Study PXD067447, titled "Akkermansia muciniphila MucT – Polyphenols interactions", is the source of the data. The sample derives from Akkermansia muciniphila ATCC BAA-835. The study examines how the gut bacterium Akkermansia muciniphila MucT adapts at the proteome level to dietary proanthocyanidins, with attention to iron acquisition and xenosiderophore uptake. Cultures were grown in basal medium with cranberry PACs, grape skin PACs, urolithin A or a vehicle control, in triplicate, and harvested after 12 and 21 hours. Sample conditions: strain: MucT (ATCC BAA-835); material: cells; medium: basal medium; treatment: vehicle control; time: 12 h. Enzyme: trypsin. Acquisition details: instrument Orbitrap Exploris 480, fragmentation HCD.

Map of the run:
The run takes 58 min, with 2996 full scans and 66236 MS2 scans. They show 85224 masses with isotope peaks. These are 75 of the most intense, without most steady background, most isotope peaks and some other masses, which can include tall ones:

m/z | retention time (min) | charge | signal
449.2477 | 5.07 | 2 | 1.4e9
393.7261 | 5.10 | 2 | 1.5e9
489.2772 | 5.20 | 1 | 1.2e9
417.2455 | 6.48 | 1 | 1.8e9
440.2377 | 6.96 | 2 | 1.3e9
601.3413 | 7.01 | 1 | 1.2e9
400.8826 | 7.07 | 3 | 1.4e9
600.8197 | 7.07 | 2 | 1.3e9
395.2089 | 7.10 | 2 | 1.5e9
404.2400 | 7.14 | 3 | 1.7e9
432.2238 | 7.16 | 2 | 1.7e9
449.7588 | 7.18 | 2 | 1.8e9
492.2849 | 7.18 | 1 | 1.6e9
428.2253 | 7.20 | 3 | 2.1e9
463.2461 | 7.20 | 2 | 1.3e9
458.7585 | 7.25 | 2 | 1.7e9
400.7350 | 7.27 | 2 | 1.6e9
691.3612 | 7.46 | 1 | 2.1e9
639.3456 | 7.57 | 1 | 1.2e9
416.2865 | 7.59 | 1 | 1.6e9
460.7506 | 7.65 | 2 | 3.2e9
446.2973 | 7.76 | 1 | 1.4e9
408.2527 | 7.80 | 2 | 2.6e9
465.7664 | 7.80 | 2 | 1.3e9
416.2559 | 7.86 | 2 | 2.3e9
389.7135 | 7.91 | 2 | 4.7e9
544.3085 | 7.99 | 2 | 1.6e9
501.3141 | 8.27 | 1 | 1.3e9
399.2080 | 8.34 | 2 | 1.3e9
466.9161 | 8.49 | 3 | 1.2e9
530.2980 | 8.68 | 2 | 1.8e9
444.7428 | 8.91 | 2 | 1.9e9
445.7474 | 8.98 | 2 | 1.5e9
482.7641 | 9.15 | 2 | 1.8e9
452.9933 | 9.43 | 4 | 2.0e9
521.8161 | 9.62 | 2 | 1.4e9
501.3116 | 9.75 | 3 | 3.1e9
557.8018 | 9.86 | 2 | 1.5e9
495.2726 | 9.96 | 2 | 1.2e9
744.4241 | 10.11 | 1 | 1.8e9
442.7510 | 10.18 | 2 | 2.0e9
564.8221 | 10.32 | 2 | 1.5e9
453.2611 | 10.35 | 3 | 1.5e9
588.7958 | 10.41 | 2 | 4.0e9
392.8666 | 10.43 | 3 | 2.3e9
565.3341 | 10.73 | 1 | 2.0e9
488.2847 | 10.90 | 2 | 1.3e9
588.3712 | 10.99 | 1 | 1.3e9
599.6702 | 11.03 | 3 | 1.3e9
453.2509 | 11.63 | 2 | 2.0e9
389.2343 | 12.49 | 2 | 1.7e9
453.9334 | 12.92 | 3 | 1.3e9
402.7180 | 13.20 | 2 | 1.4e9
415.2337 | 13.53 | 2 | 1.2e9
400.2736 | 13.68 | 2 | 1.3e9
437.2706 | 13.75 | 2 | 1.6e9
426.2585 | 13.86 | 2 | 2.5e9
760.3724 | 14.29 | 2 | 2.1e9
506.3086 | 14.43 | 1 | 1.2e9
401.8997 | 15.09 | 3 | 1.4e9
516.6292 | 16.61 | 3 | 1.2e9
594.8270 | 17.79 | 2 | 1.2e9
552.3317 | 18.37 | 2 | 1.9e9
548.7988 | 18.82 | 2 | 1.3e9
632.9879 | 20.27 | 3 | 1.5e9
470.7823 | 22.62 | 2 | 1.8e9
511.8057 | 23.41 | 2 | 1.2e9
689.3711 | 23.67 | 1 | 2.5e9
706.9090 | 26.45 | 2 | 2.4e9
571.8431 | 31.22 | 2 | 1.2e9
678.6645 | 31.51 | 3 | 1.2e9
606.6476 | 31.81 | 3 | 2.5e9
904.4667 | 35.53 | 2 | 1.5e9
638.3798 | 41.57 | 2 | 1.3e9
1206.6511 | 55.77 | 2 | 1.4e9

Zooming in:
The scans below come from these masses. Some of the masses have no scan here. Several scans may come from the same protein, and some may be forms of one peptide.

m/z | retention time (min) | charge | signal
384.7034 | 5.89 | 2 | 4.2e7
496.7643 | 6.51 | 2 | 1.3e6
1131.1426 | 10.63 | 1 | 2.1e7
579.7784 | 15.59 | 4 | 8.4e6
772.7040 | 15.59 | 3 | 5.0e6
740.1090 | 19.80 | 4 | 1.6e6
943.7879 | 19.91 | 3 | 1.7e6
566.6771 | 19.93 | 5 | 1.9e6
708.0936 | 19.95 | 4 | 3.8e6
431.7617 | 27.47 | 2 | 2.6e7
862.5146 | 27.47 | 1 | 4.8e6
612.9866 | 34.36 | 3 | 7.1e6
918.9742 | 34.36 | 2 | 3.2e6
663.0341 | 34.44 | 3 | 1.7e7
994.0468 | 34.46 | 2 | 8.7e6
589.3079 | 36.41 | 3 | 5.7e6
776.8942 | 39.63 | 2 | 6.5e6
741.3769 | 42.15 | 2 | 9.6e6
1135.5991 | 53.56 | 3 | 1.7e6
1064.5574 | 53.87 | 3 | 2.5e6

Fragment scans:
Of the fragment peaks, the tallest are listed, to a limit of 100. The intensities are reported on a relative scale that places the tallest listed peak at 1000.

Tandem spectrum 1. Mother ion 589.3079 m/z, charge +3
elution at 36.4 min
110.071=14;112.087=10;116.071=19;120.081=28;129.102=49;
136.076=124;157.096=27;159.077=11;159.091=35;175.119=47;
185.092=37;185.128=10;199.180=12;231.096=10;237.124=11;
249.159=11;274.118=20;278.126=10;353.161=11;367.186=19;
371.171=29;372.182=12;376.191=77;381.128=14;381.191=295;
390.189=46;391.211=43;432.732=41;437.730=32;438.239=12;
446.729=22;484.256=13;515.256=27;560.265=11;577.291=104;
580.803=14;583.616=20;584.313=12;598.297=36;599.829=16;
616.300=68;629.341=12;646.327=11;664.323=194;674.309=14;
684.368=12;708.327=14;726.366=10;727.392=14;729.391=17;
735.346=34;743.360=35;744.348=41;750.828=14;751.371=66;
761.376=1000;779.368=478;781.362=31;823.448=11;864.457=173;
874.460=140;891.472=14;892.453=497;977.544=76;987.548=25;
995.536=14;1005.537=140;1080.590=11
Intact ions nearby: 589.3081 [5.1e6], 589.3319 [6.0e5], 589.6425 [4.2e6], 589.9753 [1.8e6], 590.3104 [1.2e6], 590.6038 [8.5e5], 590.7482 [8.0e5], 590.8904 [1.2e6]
Match: AGRTETYILPSWICR
Confidence: 0.99
Runners-up: none close
Ion assignments:
175.12 → y1 +R
278.13 → y2 +C
391.21 → y3 +I
577.29 → y4 +W
664.32 → y5 +S
761.38 → y6 +P
381.19 → y6++
874.46 → y7 +L
437.73 → y7++
987.55 → y8 +I
515.26 → b5
616.30 → b6 +T
779.37 → b7 +Y
390.19 → b7++
892.45 → b8 +I
446.73 → b8++
1005.54 → b9 +L
560.27 → y4-NH3
743.36 → y6-H2O
744.35 → y6-NH3
372.18 → y6-H2O++
598.30 → b6-H2O
751.37 → a7
864.46 → a8
977.54 → a9
157.10 → int(PS-CO)
185.09 → int(PS)
231.10 → int(TE)
274.12 → int(SW)
353.16 → int(PSW-H2O)
371.17 → int(PSW)
484.26 → int(LPSW)
112.09 → immonium R-NH3
136.08 → immonium Y
159.09 → immonium W

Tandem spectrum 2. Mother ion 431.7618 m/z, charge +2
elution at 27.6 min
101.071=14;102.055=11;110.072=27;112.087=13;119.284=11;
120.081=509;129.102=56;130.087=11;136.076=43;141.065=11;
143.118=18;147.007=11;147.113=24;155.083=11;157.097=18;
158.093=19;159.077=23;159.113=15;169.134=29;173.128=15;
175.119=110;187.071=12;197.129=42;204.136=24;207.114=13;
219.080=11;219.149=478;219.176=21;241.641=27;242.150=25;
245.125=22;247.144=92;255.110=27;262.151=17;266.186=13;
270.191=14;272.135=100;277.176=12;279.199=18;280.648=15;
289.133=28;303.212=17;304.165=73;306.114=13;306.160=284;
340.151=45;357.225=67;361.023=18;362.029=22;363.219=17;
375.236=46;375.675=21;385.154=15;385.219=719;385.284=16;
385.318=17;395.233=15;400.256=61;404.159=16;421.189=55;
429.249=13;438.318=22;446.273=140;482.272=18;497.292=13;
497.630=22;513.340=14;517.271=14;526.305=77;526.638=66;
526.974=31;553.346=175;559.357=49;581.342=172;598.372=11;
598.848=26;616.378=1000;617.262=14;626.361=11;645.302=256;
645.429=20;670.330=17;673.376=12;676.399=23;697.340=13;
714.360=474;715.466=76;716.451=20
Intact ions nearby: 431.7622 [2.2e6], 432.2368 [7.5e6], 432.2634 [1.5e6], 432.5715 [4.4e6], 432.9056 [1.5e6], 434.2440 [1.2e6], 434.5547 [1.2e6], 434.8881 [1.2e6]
Match: FVGLALSR
Confidence: 0.99
Runners-up: none close
Ion assignments:
175.12 → y1 +R
262.15 → y2 +S
375.24 → y3 +L
446.27 → y4 +A
559.36 → y5 +L
616.38 → y6 +G
247.14 → b2 +FV
304.17 → b3 +G
158.09 → y1-NH3
245.13 → y2-NH3
357.23 → y3-H2O
429.25 → y4-NH3
598.37 → y6-H2O
219.15 → a2
129.10 → int(VG-CO)
157.10 → int(VG)
242.15 → int(GLA)
112.09 → immonium R-NH3
120.08 → immonium F

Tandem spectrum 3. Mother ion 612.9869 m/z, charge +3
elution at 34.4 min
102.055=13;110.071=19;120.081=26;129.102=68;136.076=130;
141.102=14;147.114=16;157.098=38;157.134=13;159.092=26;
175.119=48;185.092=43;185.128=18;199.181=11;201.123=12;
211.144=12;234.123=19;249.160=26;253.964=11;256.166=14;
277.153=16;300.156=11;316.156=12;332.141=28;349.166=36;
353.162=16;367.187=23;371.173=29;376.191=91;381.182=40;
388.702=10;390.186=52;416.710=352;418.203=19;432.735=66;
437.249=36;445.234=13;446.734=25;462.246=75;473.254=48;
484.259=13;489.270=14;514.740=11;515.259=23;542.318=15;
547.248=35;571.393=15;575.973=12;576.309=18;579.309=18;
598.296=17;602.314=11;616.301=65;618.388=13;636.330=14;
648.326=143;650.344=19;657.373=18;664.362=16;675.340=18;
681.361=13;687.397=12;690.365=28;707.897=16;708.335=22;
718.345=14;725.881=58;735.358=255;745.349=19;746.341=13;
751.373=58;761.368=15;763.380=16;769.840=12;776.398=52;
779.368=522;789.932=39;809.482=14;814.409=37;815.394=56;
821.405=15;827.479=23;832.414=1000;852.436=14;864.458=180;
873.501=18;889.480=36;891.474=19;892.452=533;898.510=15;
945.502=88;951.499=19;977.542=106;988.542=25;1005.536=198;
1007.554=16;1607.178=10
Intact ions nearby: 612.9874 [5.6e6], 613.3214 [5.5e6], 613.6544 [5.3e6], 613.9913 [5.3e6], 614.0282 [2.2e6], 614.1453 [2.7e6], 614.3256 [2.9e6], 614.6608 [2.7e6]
Against scan 1, this peptide measures about 71.04 Da heavier. The peaks in common include that scan's b5, b6, b7, b7++, b8, b8++, b9 and y1. Moved by the same mass: that scan's y2 to 349.17, y3 to 462.25, y4 to 648.33, y5 to 735.36, y6 to 832.41.
Match: AGRTETYILPSWIC(+71.04)R
Confidence: 0.90
Runners-up: none close
Ion assignments:
175.12 → y1 +R
349.17 → y2 +C(+71.04)
462.25 → y3 +I
648.33 → y4 +W
735.36 → y5 +S
832.41 → y6 +P
416.71 → y6++
945.50 → y7 +L
473.25 → y7++
515.26 → b5
616.30 → b6 +T
779.37 → b7 +Y
390.19 → b7++
892.45 → b8 +I
446.73 → b8++
1005.54 → b9 +L
332.14 → y2-NH3
316.16 → y4-NH3++
718.35 → y5-NH3
814.41 → y6-H2O
815.39 → y6-NH3
602.31 → y9-H2O++
598.30 → b6-H2O
761.37 → b7-H2O
381.18 → b7-H2O++
751.37 → a7
864.46 → a8
977.54 → a9
157.10 → int(PS-CO)
185.09 → int(PS)
211.14 → int(LP)
249.16 → int(YI-CO)
277.15 → int(YI)
353.16 → int(PSW-H2O)
371.17 → int(PSW)
484.26 → int(LPSW)
102.06 → immonium E
136.08 → immonium Y
159.09 → immonium W

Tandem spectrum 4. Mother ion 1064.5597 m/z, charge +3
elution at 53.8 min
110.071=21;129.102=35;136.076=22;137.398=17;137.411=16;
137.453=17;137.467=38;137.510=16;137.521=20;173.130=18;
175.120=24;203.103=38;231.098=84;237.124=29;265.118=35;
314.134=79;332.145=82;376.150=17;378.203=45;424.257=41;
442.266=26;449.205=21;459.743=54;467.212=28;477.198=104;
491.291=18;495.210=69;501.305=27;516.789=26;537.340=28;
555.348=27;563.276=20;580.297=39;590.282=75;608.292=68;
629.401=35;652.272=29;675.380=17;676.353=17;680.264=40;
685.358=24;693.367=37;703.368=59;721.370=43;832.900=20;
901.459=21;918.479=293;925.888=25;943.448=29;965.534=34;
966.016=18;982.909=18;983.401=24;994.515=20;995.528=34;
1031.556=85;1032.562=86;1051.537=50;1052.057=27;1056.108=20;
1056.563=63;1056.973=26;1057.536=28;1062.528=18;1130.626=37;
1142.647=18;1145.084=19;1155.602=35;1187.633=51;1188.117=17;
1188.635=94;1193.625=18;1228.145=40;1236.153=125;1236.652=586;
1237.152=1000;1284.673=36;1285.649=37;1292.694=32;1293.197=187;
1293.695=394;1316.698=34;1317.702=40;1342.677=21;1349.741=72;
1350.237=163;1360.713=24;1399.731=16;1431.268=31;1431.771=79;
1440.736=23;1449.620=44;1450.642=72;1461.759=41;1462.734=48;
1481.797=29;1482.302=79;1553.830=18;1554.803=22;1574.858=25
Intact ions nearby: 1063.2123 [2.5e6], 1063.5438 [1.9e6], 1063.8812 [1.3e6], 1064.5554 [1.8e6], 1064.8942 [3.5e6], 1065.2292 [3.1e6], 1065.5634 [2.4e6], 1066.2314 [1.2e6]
Match: TETYILPSWIC(+71.04)RELVEGVLPQVQQYR
Confidence: 0.70
Runners-up: something else (prob. 0.30)
Ion assignments:
175.12 → y1 +R
693.37 → y5
918.48 → y7 +PQ
459.74 → y7++
1031.56 → y8 +L
1130.63 → y9 +V
1187.63 → y10 +G
1316.70 → y11 +E
994.52 → y16++
1236.15 → y20++
1292.69 → y21++ +L
231.10 → b2 +TE
332.15 → b3 +T
495.21 → b4 +Y
608.29 → b5 +I
721.37 → b6 +L
676.35 → y5-NH3
901.46 → y7-NH3
314.13 → b3-H2O
477.20 → b4-H2O
590.28 → b5-H2O
703.37 → b6-H2O
203.10 → a2
467.21 → a4
580.30 → a5
378.20 → int(TYI)
136.08 → immonium Y
1032.56 → y8 13C
1317.70 → y11 13C

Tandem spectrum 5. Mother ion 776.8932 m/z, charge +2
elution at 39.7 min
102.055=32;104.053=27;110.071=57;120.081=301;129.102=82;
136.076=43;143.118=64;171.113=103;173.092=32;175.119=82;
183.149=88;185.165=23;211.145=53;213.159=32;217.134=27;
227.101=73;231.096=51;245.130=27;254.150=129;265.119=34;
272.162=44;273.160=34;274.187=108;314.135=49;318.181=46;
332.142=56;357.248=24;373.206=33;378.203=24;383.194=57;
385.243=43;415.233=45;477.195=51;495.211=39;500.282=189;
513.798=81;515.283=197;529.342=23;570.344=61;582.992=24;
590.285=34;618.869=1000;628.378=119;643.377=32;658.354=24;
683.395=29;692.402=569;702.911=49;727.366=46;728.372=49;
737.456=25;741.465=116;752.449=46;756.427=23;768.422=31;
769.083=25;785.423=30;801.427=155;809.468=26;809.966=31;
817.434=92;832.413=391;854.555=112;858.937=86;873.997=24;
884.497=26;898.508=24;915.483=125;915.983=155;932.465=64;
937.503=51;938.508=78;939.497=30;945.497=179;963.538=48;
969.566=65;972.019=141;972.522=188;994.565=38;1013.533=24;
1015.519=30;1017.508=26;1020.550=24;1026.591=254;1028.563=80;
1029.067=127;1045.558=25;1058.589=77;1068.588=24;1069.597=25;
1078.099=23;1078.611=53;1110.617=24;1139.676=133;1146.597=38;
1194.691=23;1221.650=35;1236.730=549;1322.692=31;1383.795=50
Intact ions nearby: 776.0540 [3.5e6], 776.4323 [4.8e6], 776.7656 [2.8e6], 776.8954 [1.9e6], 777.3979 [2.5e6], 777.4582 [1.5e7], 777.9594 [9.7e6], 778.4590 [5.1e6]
Match: TETYILPSWIC(+71.04)R
Confidence: 0.35
Runners-up: something else (prob. 0.65)
Ion assignments:
175.12 → y1 +R
832.41 → y6
945.50 → y7 +L
1058.59 → y8 +I
1221.65 → y9 +Y
1322.69 → y10 +T
231.10 → b2 +TE
332.14 → b3 +T
495.21 → b4 +Y
314.14 → b3-H2O
477.20 → b4-H2O
590.29 → b5-H2O
102.06 → immonium E
136.08 → immonium Y

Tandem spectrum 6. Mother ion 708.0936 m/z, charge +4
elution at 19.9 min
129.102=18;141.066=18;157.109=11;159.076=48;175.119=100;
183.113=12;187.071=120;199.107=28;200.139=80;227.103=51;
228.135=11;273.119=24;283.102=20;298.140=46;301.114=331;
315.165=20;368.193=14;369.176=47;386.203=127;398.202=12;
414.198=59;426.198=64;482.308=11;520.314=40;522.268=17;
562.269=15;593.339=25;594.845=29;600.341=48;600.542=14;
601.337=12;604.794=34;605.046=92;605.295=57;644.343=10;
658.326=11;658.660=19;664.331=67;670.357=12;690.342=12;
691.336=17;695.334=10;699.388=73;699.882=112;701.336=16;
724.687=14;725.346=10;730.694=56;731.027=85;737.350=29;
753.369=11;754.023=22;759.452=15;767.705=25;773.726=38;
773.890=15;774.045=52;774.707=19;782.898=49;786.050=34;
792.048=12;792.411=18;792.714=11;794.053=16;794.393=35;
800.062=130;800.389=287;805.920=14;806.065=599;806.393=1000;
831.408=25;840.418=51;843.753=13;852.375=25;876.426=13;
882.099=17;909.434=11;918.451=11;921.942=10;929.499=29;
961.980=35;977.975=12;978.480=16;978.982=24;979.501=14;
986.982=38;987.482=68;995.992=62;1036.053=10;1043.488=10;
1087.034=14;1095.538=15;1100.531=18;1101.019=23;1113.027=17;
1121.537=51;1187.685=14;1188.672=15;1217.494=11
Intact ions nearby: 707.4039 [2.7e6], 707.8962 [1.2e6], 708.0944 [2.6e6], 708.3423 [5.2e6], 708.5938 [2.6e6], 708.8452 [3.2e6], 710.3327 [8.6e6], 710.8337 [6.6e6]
Match: GENIPEAQPVDDSYDARRLEENRR
Confidence: 0.90
Runners-up: none close
Ion assignments:
175.12 → y1 +R
600.34 → y9++
782.90 → y12++ +SYD
522.27 → y12+++
840.42 → y13++ +D
995.99 → y16++ +PVD
664.33 → y16+++
1095.54 → y18++ +AQ
730.69 → y18+++
806.07 → y20+++ +PE
843.75 → y21+++ +I
187.07 → b2 +GE
301.11 → b3 +N
414.20 → b4 +I
157.11 → y1-H2O
773.89 → y12-H2O++
831.41 → y13-H2O++
986.98 → y16-H2O++
987.48 → y16-NH3++
1087.03 → y18-NH3++
283.10 → b3-H2O
159.08 → a2
273.12 → a3
386.20 → a4
298.14 → int(PEA)
426.20 → int(PEAQ)
731.03 → y18+++ 13C
806.39 → y20+++ 13C

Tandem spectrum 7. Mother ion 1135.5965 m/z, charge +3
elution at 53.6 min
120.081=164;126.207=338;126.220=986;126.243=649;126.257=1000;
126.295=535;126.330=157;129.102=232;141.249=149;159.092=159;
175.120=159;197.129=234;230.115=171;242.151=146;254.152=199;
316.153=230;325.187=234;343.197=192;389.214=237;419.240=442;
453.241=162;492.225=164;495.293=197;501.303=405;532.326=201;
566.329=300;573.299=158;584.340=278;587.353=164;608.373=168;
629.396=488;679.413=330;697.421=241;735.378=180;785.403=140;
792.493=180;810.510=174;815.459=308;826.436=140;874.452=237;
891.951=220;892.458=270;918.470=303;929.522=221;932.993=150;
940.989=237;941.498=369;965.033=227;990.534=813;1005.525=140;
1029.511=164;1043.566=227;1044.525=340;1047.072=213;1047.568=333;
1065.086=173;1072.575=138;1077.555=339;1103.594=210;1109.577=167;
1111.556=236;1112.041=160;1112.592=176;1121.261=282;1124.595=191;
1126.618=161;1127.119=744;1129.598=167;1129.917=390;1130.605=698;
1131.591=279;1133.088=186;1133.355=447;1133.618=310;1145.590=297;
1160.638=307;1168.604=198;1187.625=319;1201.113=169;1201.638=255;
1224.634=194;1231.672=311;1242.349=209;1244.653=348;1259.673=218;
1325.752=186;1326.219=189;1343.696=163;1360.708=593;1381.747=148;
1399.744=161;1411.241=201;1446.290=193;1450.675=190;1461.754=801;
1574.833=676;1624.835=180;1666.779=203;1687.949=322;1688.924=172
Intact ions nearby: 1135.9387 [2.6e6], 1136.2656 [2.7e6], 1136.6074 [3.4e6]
Compared with scan 1, the neutral mass is about 1638.87 Da heavier. The peaks in common include scan 1's b8, b9 and y1.
Match: AGRTETYILPSWICRELVEGVLPQVQQYR
Confidence: 0.90
Runners-up: none close
Ion assignments:
175.12 → y1 +R
918.47 → y7
892.46 → b8
1005.53 → b9 +L
874.45 → b15++
1109.58 → b19++
1187.63 → b21++ +GV
1461.75 → b26-NH3++
1129.60 → prec-H2O+++
1129.92 → prec-NH3+++
159.09 → immonium W

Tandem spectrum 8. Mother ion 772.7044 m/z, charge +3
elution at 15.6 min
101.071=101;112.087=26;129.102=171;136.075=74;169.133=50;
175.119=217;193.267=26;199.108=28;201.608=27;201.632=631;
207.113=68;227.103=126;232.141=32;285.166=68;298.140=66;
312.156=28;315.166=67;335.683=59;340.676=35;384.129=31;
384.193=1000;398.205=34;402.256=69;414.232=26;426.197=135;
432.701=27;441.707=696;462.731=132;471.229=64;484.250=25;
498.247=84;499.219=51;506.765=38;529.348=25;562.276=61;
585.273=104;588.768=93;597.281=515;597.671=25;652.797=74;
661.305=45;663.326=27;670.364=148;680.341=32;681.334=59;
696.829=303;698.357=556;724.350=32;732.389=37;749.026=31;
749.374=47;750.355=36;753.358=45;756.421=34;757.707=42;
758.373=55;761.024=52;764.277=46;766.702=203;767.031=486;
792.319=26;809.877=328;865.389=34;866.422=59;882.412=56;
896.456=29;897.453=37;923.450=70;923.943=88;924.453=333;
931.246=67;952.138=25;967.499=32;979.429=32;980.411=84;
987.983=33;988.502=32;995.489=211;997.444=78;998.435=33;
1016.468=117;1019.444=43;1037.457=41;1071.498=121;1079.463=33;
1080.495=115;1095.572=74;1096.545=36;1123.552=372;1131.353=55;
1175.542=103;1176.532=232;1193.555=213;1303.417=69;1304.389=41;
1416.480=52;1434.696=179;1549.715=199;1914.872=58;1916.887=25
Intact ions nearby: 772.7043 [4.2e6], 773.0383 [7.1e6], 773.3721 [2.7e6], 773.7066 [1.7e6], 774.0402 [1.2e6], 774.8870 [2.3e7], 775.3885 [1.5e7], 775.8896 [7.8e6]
Match: AGRGENIPEAQPVDDSYDARR
Confidence: 0.99
Runners-up: none close
Ion assignments:
175.12 → y1 +R
402.26 → y3 +AR
201.63 → y3++
680.34 → y5 +YD
340.68 → y5++
384.19 → y6++ +S
882.41 → y7 +D
441.71 → y7++
997.44 → y8 +D
499.22 → y8++
1193.56 → y10 +PV
597.28 → y10++
661.31 → y11++ +Q
696.83 → y12++ +A
809.88 → y14++ +PE
866.42 → y15++ +I
923.45 → y16++ +N
1016.47 → y18++ +GE
749.03 → y20+++ +GR
285.17 → b3 +AGR
471.23 → b5 +GE
585.27 → b6 +N
698.36 → b7 +I
398.21 → b8++ +P
924.45 → b9 +E
462.73 → b9++
995.49 → b10 +A
498.25 → b10++
1123.55 → b11 +Q
562.28 → b11++
1434.70 → b14 +PVD
1549.72 → b15 +D
1914.87 → b18 +SYD
1071.50 → b20++ +AR
663.33 → y5-NH3
749.37 → y6-H2O
750.36 → y6-NH3
865.39 → y7-NH3
432.70 → y7-H2O++
979.43 → y8-H2O
980.41 → y8-NH3
1079.46 → y9-NH3
1175.54 → y10-H2O
1176.53 → y10-NH3
588.77 → y10-NH3++
652.80 → y11-NH3++
681.33 → b7-NH3
101.07 → a2
670.36 → a7
896.46 → a9
967.50 → a10
766.70 → prec-H2O+++
767.03 → prec-NH3+++
199.11 → int(PE-CO)
227.10 → int(PE)
298.14 → int(PEA)
312.16 → int(PVD)
426.20 → int(PEAQ)
112.09 → immonium R-NH3
136.08 → immonium Y

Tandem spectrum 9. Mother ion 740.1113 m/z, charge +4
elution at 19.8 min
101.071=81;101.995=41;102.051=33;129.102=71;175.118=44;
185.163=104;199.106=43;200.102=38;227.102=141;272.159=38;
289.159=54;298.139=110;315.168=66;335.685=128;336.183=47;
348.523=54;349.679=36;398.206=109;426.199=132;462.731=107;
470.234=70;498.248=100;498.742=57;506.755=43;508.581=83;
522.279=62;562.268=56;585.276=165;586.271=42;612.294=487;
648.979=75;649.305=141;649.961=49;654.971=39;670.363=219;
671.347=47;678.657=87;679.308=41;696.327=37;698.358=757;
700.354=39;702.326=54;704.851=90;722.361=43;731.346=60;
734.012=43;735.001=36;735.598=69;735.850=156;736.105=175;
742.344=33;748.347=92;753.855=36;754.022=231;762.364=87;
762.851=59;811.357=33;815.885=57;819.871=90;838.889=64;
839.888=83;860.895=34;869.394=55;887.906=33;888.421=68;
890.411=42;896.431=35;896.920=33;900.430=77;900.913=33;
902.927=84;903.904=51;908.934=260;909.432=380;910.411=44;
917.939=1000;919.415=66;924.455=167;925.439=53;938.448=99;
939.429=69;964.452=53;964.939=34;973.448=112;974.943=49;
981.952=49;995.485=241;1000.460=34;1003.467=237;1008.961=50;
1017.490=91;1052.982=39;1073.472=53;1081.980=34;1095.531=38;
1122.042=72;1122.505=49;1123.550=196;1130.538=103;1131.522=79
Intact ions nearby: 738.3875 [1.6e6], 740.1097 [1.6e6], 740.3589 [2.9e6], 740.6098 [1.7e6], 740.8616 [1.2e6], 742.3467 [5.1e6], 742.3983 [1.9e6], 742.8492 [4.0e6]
Against scan 8, the neutral mass is about 641.32 Da heavier. Shared peaks include that scan's b8++, b9, b9++, b10, b10++, b11, b11++ and y1. Moved by the same mass, divided by the ion's charge: that scan's y6++ to 704.85 (y11++ here), y7++ to 762.36 (y12++ here), y8++ to 819.87 (y13++ here), y10++ to 917.94 (y15++ here), y11++ to 981.95 (y16++ here).
Match: AGRGENIPEAQPVDDSYDARRLEENR
Confidence: 0.99
Runners-up: none close
Ion assignments:
175.12 → y1 +R
289.16 → y2 +N
522.28 → y8++
348.52 → y8+++
704.85 → y11++ +SYD
470.23 → y11+++
762.36 → y12++ +D
508.58 → y12+++
819.87 → y13++ +D
869.39 → y14++ +V
917.94 → y15++ +P
612.29 → y15+++
981.95 → y16++ +Q
654.97 → y16+++
1017.49 → y17++ +A
678.66 → y17+++
1130.54 → y19++ +PE
754.02 → y19+++
585.28 → b6
698.36 → b7 +I
349.68 → b7++
398.21 → b8++ +P
924.46 → b9 +E
462.73 → b9++
995.49 → b10 +A
498.25 → b10++
1123.55 → b11 +Q
562.27 → b11++
900.43 → b17++
890.41 → b24+++
696.33 → y11-NH3++
753.86 → y12-NH3++
811.36 → y13-NH3++
860.90 → y14-NH3++
908.93 → y15-H2O++
909.43 → y15-NH3++
973.45 → y16-NH3++
1008.96 → y17-NH3++
1073.47 → y18-NH3++
1122.04 → y19-NH3++
101.07 → a2
670.36 → a7
735.60 → prec-H2O++++
735.85 → prec-NH3++++
199.11 → int(PE-CO)
200.10 → int(AQ)
227.10 → int(PE)
298.14 → int(PEA)
426.20 → int(PEAQ)
736.11 → prec-NH3++++ 13C

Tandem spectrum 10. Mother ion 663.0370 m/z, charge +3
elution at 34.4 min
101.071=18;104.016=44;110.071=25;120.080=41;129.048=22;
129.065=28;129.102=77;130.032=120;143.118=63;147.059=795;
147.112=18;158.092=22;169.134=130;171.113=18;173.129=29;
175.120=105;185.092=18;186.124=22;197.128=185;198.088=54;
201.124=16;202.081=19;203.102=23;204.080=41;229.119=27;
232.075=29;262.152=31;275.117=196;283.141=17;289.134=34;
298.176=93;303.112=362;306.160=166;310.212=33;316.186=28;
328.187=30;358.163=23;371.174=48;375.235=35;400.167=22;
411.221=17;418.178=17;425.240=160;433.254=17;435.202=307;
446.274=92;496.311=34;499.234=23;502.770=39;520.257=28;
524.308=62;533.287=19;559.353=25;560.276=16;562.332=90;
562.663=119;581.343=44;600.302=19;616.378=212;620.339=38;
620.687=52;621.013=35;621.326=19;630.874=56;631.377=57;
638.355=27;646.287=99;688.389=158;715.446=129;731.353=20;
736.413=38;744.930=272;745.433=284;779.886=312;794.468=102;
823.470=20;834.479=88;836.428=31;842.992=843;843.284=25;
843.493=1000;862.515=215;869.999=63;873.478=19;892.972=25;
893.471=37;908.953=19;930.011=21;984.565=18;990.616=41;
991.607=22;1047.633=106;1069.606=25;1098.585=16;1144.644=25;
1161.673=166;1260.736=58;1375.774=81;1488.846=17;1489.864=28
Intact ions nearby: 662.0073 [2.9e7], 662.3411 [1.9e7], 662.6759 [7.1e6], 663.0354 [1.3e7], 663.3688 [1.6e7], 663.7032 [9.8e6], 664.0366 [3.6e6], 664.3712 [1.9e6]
Compared with scan 2, the neutral mass is about 1124.58 Da heavier. Recurring here: scan 2's y1, y2, y3, y4, y5 and y6.
Match: AGC(+71.04)PVIDVNGKFVGLALSR
Confidence: 0.90
Runners-up: none close
Ion assignments:
175.12 → y1 +R
262.15 → y2 +S
375.24 → y3 +L
446.27 → y4 +A
559.35 → y5 +L
616.38 → y6 +G
715.45 → y7 +V
862.52 → y8 +F
990.62 → y9 +K
1047.63 → y10 +G
1161.67 → y11 +N
581.34 → y11++
1260.74 → y12 +V
630.87 → y12++
1375.77 → y13 +D
688.39 → y13++
1488.85 → y14 +I
744.93 → y14++
794.47 → y15++ +V
842.99 → y16++ +P
562.33 → y16+++
930.01 → y17++ +C(+71.04)
129.07 → b2 +AG
303.11 → b3 +C(+71.04)
400.17 → b4 +P
499.23 → b5 +V
158.09 → y1-NH3
1144.64 → y11-NH3
736.41 → y14-NH3++
834.48 → y16-NH3++
101.07 → a2
275.12 → a3
143.12 → int(GL-CO)
169.13 → int(PV-CO)
171.11 → int(GL)
173.13 → int(LS-CO)
186.12 → int(GK)
197.13 → int(PV)
201.12 → int(LS)
204.08 → int(GC(+71.04)-CO)
229.12 → int(ID)
232.08 → int(GC(+71.04))
310.21 → int(PVI)
328.19 → int(VID)
371.17 → int(C(+71.04)PV)
425.24 → int(PVID)
524.31 → int(PVIDV)
638.36 → int(PVIDVN)
120.08 → immonium F
562.66 → y16+++ 13C
631.38 → y12++ 13C
745.43 → y14++ 13C
843.49 → y16++ 13C

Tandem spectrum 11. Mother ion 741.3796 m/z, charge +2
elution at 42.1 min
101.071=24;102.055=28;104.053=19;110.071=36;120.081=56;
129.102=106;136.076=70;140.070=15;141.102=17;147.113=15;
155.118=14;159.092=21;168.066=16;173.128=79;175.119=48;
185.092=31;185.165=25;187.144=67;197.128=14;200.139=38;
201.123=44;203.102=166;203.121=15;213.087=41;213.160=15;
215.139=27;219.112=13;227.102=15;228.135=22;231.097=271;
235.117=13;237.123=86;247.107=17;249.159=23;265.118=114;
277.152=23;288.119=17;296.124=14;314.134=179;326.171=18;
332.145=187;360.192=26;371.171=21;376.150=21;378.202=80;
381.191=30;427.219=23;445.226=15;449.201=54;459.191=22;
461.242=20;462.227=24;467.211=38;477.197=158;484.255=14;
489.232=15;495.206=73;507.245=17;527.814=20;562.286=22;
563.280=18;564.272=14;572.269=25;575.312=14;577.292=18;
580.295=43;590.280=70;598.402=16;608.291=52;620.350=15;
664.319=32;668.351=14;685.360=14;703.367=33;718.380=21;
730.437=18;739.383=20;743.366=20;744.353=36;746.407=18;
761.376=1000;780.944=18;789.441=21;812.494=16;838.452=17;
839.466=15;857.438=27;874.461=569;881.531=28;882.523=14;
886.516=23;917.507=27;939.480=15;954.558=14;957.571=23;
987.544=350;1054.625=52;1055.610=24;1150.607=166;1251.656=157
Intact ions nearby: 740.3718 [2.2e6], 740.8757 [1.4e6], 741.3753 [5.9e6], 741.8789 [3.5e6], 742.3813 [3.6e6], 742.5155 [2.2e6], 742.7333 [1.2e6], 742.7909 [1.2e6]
Relative to scan 1, the neutral mass is about 284.16 Da lighter. Shared peaks include that scan's y1, y4, y5, y6, y6++, y7 and y8. Moved by the same mass: scan 1's b5 to 231.10 (b2 here), b6 to 332.15 (b3 here), b7 to 495.21 (b4 here), b8 to 608.29 (b5 here).
Match: TETYILPSWICR
Confidence: 0.99
Runners-up: none close
Ion assignments:
175.12 → y1 +R
577.29 → y4 +WIC
664.32 → y5 +S
761.38 → y6 +P
381.19 → y6++
874.46 → y7 +L
987.54 → y8 +I
1150.61 → y9 +Y
1251.66 → y10 +T
231.10 → b2 +TE
332.15 → b3 +T
495.21 → b4 +Y
608.29 → b5 +I
743.37 → y6-H2O
744.35 → y6-NH3
857.44 → y7-NH3
213.09 → b2-H2O
314.13 → b3-H2O
477.20 → b4-H2O
590.28 → b5-H2O
703.37 → b6-H2O
203.10 → a2
467.21 → a4
580.30 → a5
185.09 → int(PS)
237.12 → int(TY-CO)
247.11 → int(TY-H2O)
249.16 → int(YI-CO)
265.12 → int(TY)
277.15 → int(YI)
360.19 → int(TYI-H2O)
371.17 → int(PSW)
378.20 → int(TYI)
484.26 → int(LPSW)
507.25 → int(ETYI)
102.06 → immonium E
136.08 → immonium Y
159.09 → immonium W

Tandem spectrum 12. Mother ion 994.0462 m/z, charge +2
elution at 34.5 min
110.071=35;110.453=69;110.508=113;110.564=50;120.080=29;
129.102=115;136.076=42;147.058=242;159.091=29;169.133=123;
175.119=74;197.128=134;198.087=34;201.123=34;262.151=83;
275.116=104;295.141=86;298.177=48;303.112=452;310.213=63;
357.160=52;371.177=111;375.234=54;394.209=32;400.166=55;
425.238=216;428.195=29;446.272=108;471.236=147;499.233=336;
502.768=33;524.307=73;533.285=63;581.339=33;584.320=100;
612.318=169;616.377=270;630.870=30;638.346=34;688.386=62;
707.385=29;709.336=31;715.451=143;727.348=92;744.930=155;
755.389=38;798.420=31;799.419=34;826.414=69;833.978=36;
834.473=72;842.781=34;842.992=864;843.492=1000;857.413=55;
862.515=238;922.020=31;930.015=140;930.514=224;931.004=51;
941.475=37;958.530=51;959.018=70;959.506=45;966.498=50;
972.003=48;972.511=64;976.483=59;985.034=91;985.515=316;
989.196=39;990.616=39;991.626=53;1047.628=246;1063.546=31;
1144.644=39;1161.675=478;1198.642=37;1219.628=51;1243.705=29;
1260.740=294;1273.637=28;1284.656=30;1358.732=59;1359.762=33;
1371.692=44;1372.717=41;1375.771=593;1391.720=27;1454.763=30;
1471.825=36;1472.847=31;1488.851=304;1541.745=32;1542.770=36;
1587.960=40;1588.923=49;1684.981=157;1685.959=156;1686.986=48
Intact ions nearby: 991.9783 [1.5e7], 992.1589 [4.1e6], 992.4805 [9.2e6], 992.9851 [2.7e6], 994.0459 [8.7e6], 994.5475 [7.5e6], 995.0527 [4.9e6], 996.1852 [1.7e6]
Same neutral mass as scan 10, at another charge and at about the same time. Recurring here: that scan's y12, y12++, y13, y13++, y14, y14++, y16++ and y17++.
Match: AGC(+71.04)PVIDVNGKFVGLALSR
Confidence: 0.90
Runners-up: none close
Ion assignments:
175.12 → y1 +R
262.15 → y2 +S
375.23 → y3 +L
446.27 → y4 +A
616.38 → y6 +GL
715.45 → y7 +V
862.52 → y8 +F
990.62 → y9 +K
1047.63 → y10 +G
1161.68 → y11 +N
581.34 → y11++
1260.74 → y12 +V
630.87 → y12++
1375.77 → y13 +D
688.39 → y13++
1488.85 → y14 +I
744.93 → y14++
1684.98 → y16 +PV
842.99 → y16++
930.02 → y17++ +C(+71.04)
958.53 → y18++ +G
303.11 → b3 +AGC(+71.04)
400.17 → b4 +P
499.23 → b5 +V
612.32 → b6 +I
727.35 → b7 +D
826.41 → b8 +V
1144.64 → y11-NH3
1243.71 → y12-NH3
1358.73 → y13-NH3
1471.83 → y14-NH3
833.98 → y16-H2O++
834.47 → y16-NH3++
709.34 → b7-H2O
798.42 → b16-NH3++
275.12 → a3
471.24 → a5
584.32 → a6
985.03 → prec-H2O++
169.13 → int(PV-CO)
197.13 → int(PV)
201.12 → int(LS)
310.21 → int(PVI)
371.18 → int(C(+71.04)PV)
425.24 → int(PVID)
428.20 → int(GC(+71.04)PV)
524.31 → int(PVIDV)
120.08 → immonium F
843.49 → y16++ 13C
930.51 → y17++ 13C

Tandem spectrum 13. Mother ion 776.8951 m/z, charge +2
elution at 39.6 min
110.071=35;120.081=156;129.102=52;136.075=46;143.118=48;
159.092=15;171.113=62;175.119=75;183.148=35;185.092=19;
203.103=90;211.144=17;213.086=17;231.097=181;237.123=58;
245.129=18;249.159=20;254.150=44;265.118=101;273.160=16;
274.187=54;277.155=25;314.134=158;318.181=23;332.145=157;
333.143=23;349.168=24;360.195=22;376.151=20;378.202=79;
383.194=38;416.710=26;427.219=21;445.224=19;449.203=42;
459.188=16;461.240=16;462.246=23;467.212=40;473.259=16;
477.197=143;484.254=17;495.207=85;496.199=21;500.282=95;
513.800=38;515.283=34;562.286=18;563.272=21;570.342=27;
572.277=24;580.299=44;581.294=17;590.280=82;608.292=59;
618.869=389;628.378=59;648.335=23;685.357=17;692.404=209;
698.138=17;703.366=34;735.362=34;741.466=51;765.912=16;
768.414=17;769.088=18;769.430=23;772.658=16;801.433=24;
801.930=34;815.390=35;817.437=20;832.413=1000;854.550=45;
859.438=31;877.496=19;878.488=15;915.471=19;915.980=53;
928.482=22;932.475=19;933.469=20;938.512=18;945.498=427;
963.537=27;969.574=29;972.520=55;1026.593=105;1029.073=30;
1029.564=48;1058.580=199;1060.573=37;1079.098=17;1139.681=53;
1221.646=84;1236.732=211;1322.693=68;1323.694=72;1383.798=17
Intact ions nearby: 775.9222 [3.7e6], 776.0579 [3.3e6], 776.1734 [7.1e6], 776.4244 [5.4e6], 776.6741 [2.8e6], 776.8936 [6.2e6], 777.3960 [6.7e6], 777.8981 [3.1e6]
Against scan 11, this peptide measures about 71.03 Da heavier. The peaks in common include that scan's b2, b3, b4, b5 and y1. Shifted by that mass, divided by the ion's charge: scan 11's y4 to 648.34, y5 to 735.36, y6 to 832.41, y6++ to 416.71, y7 to 945.50.
Match: TETYILPSWIC(+71.04)R
Confidence: 0.90
Runners-up: none close
Ion assignments:
175.12 → y1 +R
349.17 → y2 +C(+71.04)
462.25 → y3 +I
648.34 → y4 +W
735.36 → y5 +S
832.41 → y6 +P
416.71 → y6++
945.50 → y7 +L
1058.58 → y8 +I
1221.65 → y9 +Y
1322.69 → y10 +T
231.10 → b2 +TE
332.15 → b3 +T
495.21 → b4 +Y
608.29 → b5 +I
445.22 → y3-NH3
815.39 → y6-NH3
213.09 → b2-H2O
314.13 → b3-H2O
477.20 → b4-H2O
590.28 → b5-H2O
703.37 → b6-H2O
203.10 → a2
467.21 → a4
580.30 → a5
183.15 → int(LP-CO)
185.09 → int(PS)
211.14 → int(LP)
237.12 → int(TY-CO)
249.16 → int(YI-CO)
265.12 → int(TY)
277.16 → int(YI)
378.20 → int(TYI)
484.25 → int(LPSW)
136.08 → immonium Y
159.09 → immonium W
1323.69 → y10 13C

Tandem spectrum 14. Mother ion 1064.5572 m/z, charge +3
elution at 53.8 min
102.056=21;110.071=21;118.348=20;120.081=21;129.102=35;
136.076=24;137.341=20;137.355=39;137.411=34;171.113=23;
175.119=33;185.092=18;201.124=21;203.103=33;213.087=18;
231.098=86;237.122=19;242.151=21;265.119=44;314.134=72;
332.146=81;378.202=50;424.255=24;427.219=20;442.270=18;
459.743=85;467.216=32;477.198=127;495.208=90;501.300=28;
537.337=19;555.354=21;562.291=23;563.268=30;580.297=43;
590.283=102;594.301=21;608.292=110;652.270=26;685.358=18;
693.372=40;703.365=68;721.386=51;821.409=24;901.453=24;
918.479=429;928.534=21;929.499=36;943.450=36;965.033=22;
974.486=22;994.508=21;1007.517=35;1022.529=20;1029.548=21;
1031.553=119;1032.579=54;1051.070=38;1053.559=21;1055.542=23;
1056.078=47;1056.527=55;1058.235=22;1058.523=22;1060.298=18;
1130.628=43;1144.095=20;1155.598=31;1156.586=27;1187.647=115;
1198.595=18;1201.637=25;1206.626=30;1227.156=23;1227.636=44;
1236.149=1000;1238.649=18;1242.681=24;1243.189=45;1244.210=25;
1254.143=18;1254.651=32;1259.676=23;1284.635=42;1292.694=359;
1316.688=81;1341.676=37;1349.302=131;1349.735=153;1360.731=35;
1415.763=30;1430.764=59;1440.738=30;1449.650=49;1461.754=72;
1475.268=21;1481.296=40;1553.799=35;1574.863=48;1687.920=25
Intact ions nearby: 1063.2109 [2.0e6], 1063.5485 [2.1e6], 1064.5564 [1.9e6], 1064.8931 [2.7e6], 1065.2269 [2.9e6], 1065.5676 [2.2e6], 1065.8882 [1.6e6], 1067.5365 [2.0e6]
Relative to scan 13, this peptide measures about 1638.87 Da heavier. Shared peaks include scan 13's b2, b3, b4, b5 and y1. Shifted by that mass, divided by the ion's charge: scan 13's y6++ to 1236.15 (y20++ here).
Match: TETYILPSWIC(+71.04)RELVEGVLPQVQQYR
Confidence: 0.70
Runners-up: something else (prob. 0.30)
Ion assignments:
175.12 → y1 +R
594.30 → y4 +QQY
693.37 → y5 +V
918.48 → y7 +PQ
459.74 → y7++
1031.55 → y8 +L
1130.63 → y9 +V
1187.65 → y10 +G
1316.69 → y11 +E
1415.76 → y12 +V
994.51 → y16++
1051.07 → y17++ +I
1144.10 → y18++ +W
1236.15 → y20++ +PS
1292.69 → y21++ +L
1430.76 → y23++ +YI
1481.30 → y24++ +T
231.10 → b2 +TE
332.15 → b3 +T
495.21 → b4 +Y
608.29 → b5 +I
721.39 → b6 +L
901.45 → y7-NH3
1227.16 → y20-H2O++
1227.64 → y20-NH3++
213.09 → b2-H2O
314.13 → b3-H2O
477.20 → b4-H2O
590.28 → b5-H2O
703.37 → b6-H2O
929.50 → b15-H2O++
1022.53 → b17-H2O++
203.10 → a2
467.22 → a4
580.30 → a5
185.09 → int(PS)
237.12 → int(TY-CO)
265.12 → int(TY)
378.20 → int(TYI)
102.06 → immonium E
136.08 → immonium Y

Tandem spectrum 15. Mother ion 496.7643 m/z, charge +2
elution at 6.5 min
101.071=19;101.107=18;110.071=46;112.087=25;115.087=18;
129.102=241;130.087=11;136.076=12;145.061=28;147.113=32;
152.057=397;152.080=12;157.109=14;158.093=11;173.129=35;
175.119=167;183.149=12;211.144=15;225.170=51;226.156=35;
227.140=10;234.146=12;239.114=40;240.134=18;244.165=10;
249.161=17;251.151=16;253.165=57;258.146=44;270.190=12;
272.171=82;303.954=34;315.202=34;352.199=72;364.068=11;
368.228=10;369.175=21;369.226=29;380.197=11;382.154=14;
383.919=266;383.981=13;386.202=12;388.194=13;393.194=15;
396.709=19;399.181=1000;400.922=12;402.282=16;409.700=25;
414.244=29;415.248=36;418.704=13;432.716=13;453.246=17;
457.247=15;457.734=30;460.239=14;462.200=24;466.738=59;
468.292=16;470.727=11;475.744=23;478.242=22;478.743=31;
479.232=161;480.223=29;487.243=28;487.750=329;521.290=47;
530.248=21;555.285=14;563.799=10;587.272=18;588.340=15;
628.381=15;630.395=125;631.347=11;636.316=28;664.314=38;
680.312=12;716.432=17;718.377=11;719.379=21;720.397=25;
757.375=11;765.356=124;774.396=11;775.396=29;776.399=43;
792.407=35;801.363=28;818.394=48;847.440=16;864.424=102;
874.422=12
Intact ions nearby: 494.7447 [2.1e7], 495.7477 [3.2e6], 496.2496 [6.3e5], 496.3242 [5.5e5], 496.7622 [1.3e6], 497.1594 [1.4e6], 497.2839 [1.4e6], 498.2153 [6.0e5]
Match: KVEDKMSR
Confidence: 0.99
Runners-up: none close
Ion assignments:
175.12 → y1 +R
393.19 → y3 +MS
521.29 → y4 +K
636.32 → y5 +D
765.36 → y6 +E
864.42 → y7 +V
432.72 → y7++
818.39 → b7
409.70 → b7++
157.11 → y1-H2O
158.09 → y1-NH3
211.14 → b2-NH3
101.11 → a1
487.75 → prec-H2O++
112.09 → immonium R-NH3

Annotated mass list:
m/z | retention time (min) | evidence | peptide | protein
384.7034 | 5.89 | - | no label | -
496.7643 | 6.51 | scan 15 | KVEDKMSR | PDZ/DHR/GLGF domain protein (B2ULX5)
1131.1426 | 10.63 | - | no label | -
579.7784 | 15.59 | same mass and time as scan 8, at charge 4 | AGRGENIPEAQPVDDSYDARR | PDZ/DHR/GLGF domain protein (B2ULX5)
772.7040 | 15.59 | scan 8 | AGRGENIPEAQPVDDSYDARR | PDZ/DHR/GLGF domain protein (B2ULX5)
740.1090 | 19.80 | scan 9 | AGRGENIPEAQPVDDSYDARRLEENR | PDZ/DHR/GLGF domain protein (B2ULX5)
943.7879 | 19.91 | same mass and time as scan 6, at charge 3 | GENIPEAQPVDDSYDARRLEENRR | PDZ/DHR/GLGF domain protein (B2ULX5)
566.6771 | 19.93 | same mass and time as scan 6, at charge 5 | GENIPEAQPVDDSYDARRLEENRR | PDZ/DHR/GLGF domain protein (B2ULX5)
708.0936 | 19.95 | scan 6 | GENIPEAQPVDDSYDARRLEENRR | PDZ/DHR/GLGF domain protein (B2ULX5)
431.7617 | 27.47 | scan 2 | FVGLALSR | PDZ/DHR/GLGF domain protein (B2ULX5)
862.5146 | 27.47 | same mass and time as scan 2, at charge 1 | FVGLALSR | PDZ/DHR/GLGF domain protein (B2ULX5)
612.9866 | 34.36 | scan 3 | AGRTETYILPSWIC(+71.04)R | PDZ/DHR/GLGF domain protein (B2ULX5)
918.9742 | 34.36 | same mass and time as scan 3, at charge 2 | AGRTETYILPSWIC(+71.04)R | PDZ/DHR/GLGF domain protein (B2ULX5)
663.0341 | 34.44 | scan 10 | AGC(+71.04)PVIDVNGKFVGLALSR | PDZ/DHR/GLGF domain protein (B2ULX5)
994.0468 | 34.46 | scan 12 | AGC(+71.04)PVIDVNGKFVGLALSR | PDZ/DHR/GLGF domain protein (B2ULX5)
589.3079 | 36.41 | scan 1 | AGRTETYILPSWICR | PDZ/DHR/GLGF domain protein (B2ULX5)
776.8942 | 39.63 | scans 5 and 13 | TETYILPSWIC(+71.04)R | PDZ/DHR/GLGF domain protein (B2ULX5)
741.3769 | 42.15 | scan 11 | TETYILPSWICR | PDZ/DHR/GLGF domain protein (B2ULX5)
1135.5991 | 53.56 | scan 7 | AGRTETYILPSWICRELVEGVLPQVQQYR | PDZ/DHR/GLGF domain protein (B2ULX5)
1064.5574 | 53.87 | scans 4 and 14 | TETYILPSWIC(+71.04)RELVEGVLPQVQQYR (uncertain) | PDZ/DHR/GLGF domain protein (B2ULX5), if the peptide is right

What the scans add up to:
- Scans 1, 2, 3, 6, 7, 8, 9, 10, 11, 12, 13 and 15: 9 peptides of PDZ/DHR/GLGF domain protein (Amuc_0175, B2ULX5). These scans cover residues 300-382 of its 390 residues. Scans 4, 5 and 14 may belong here too.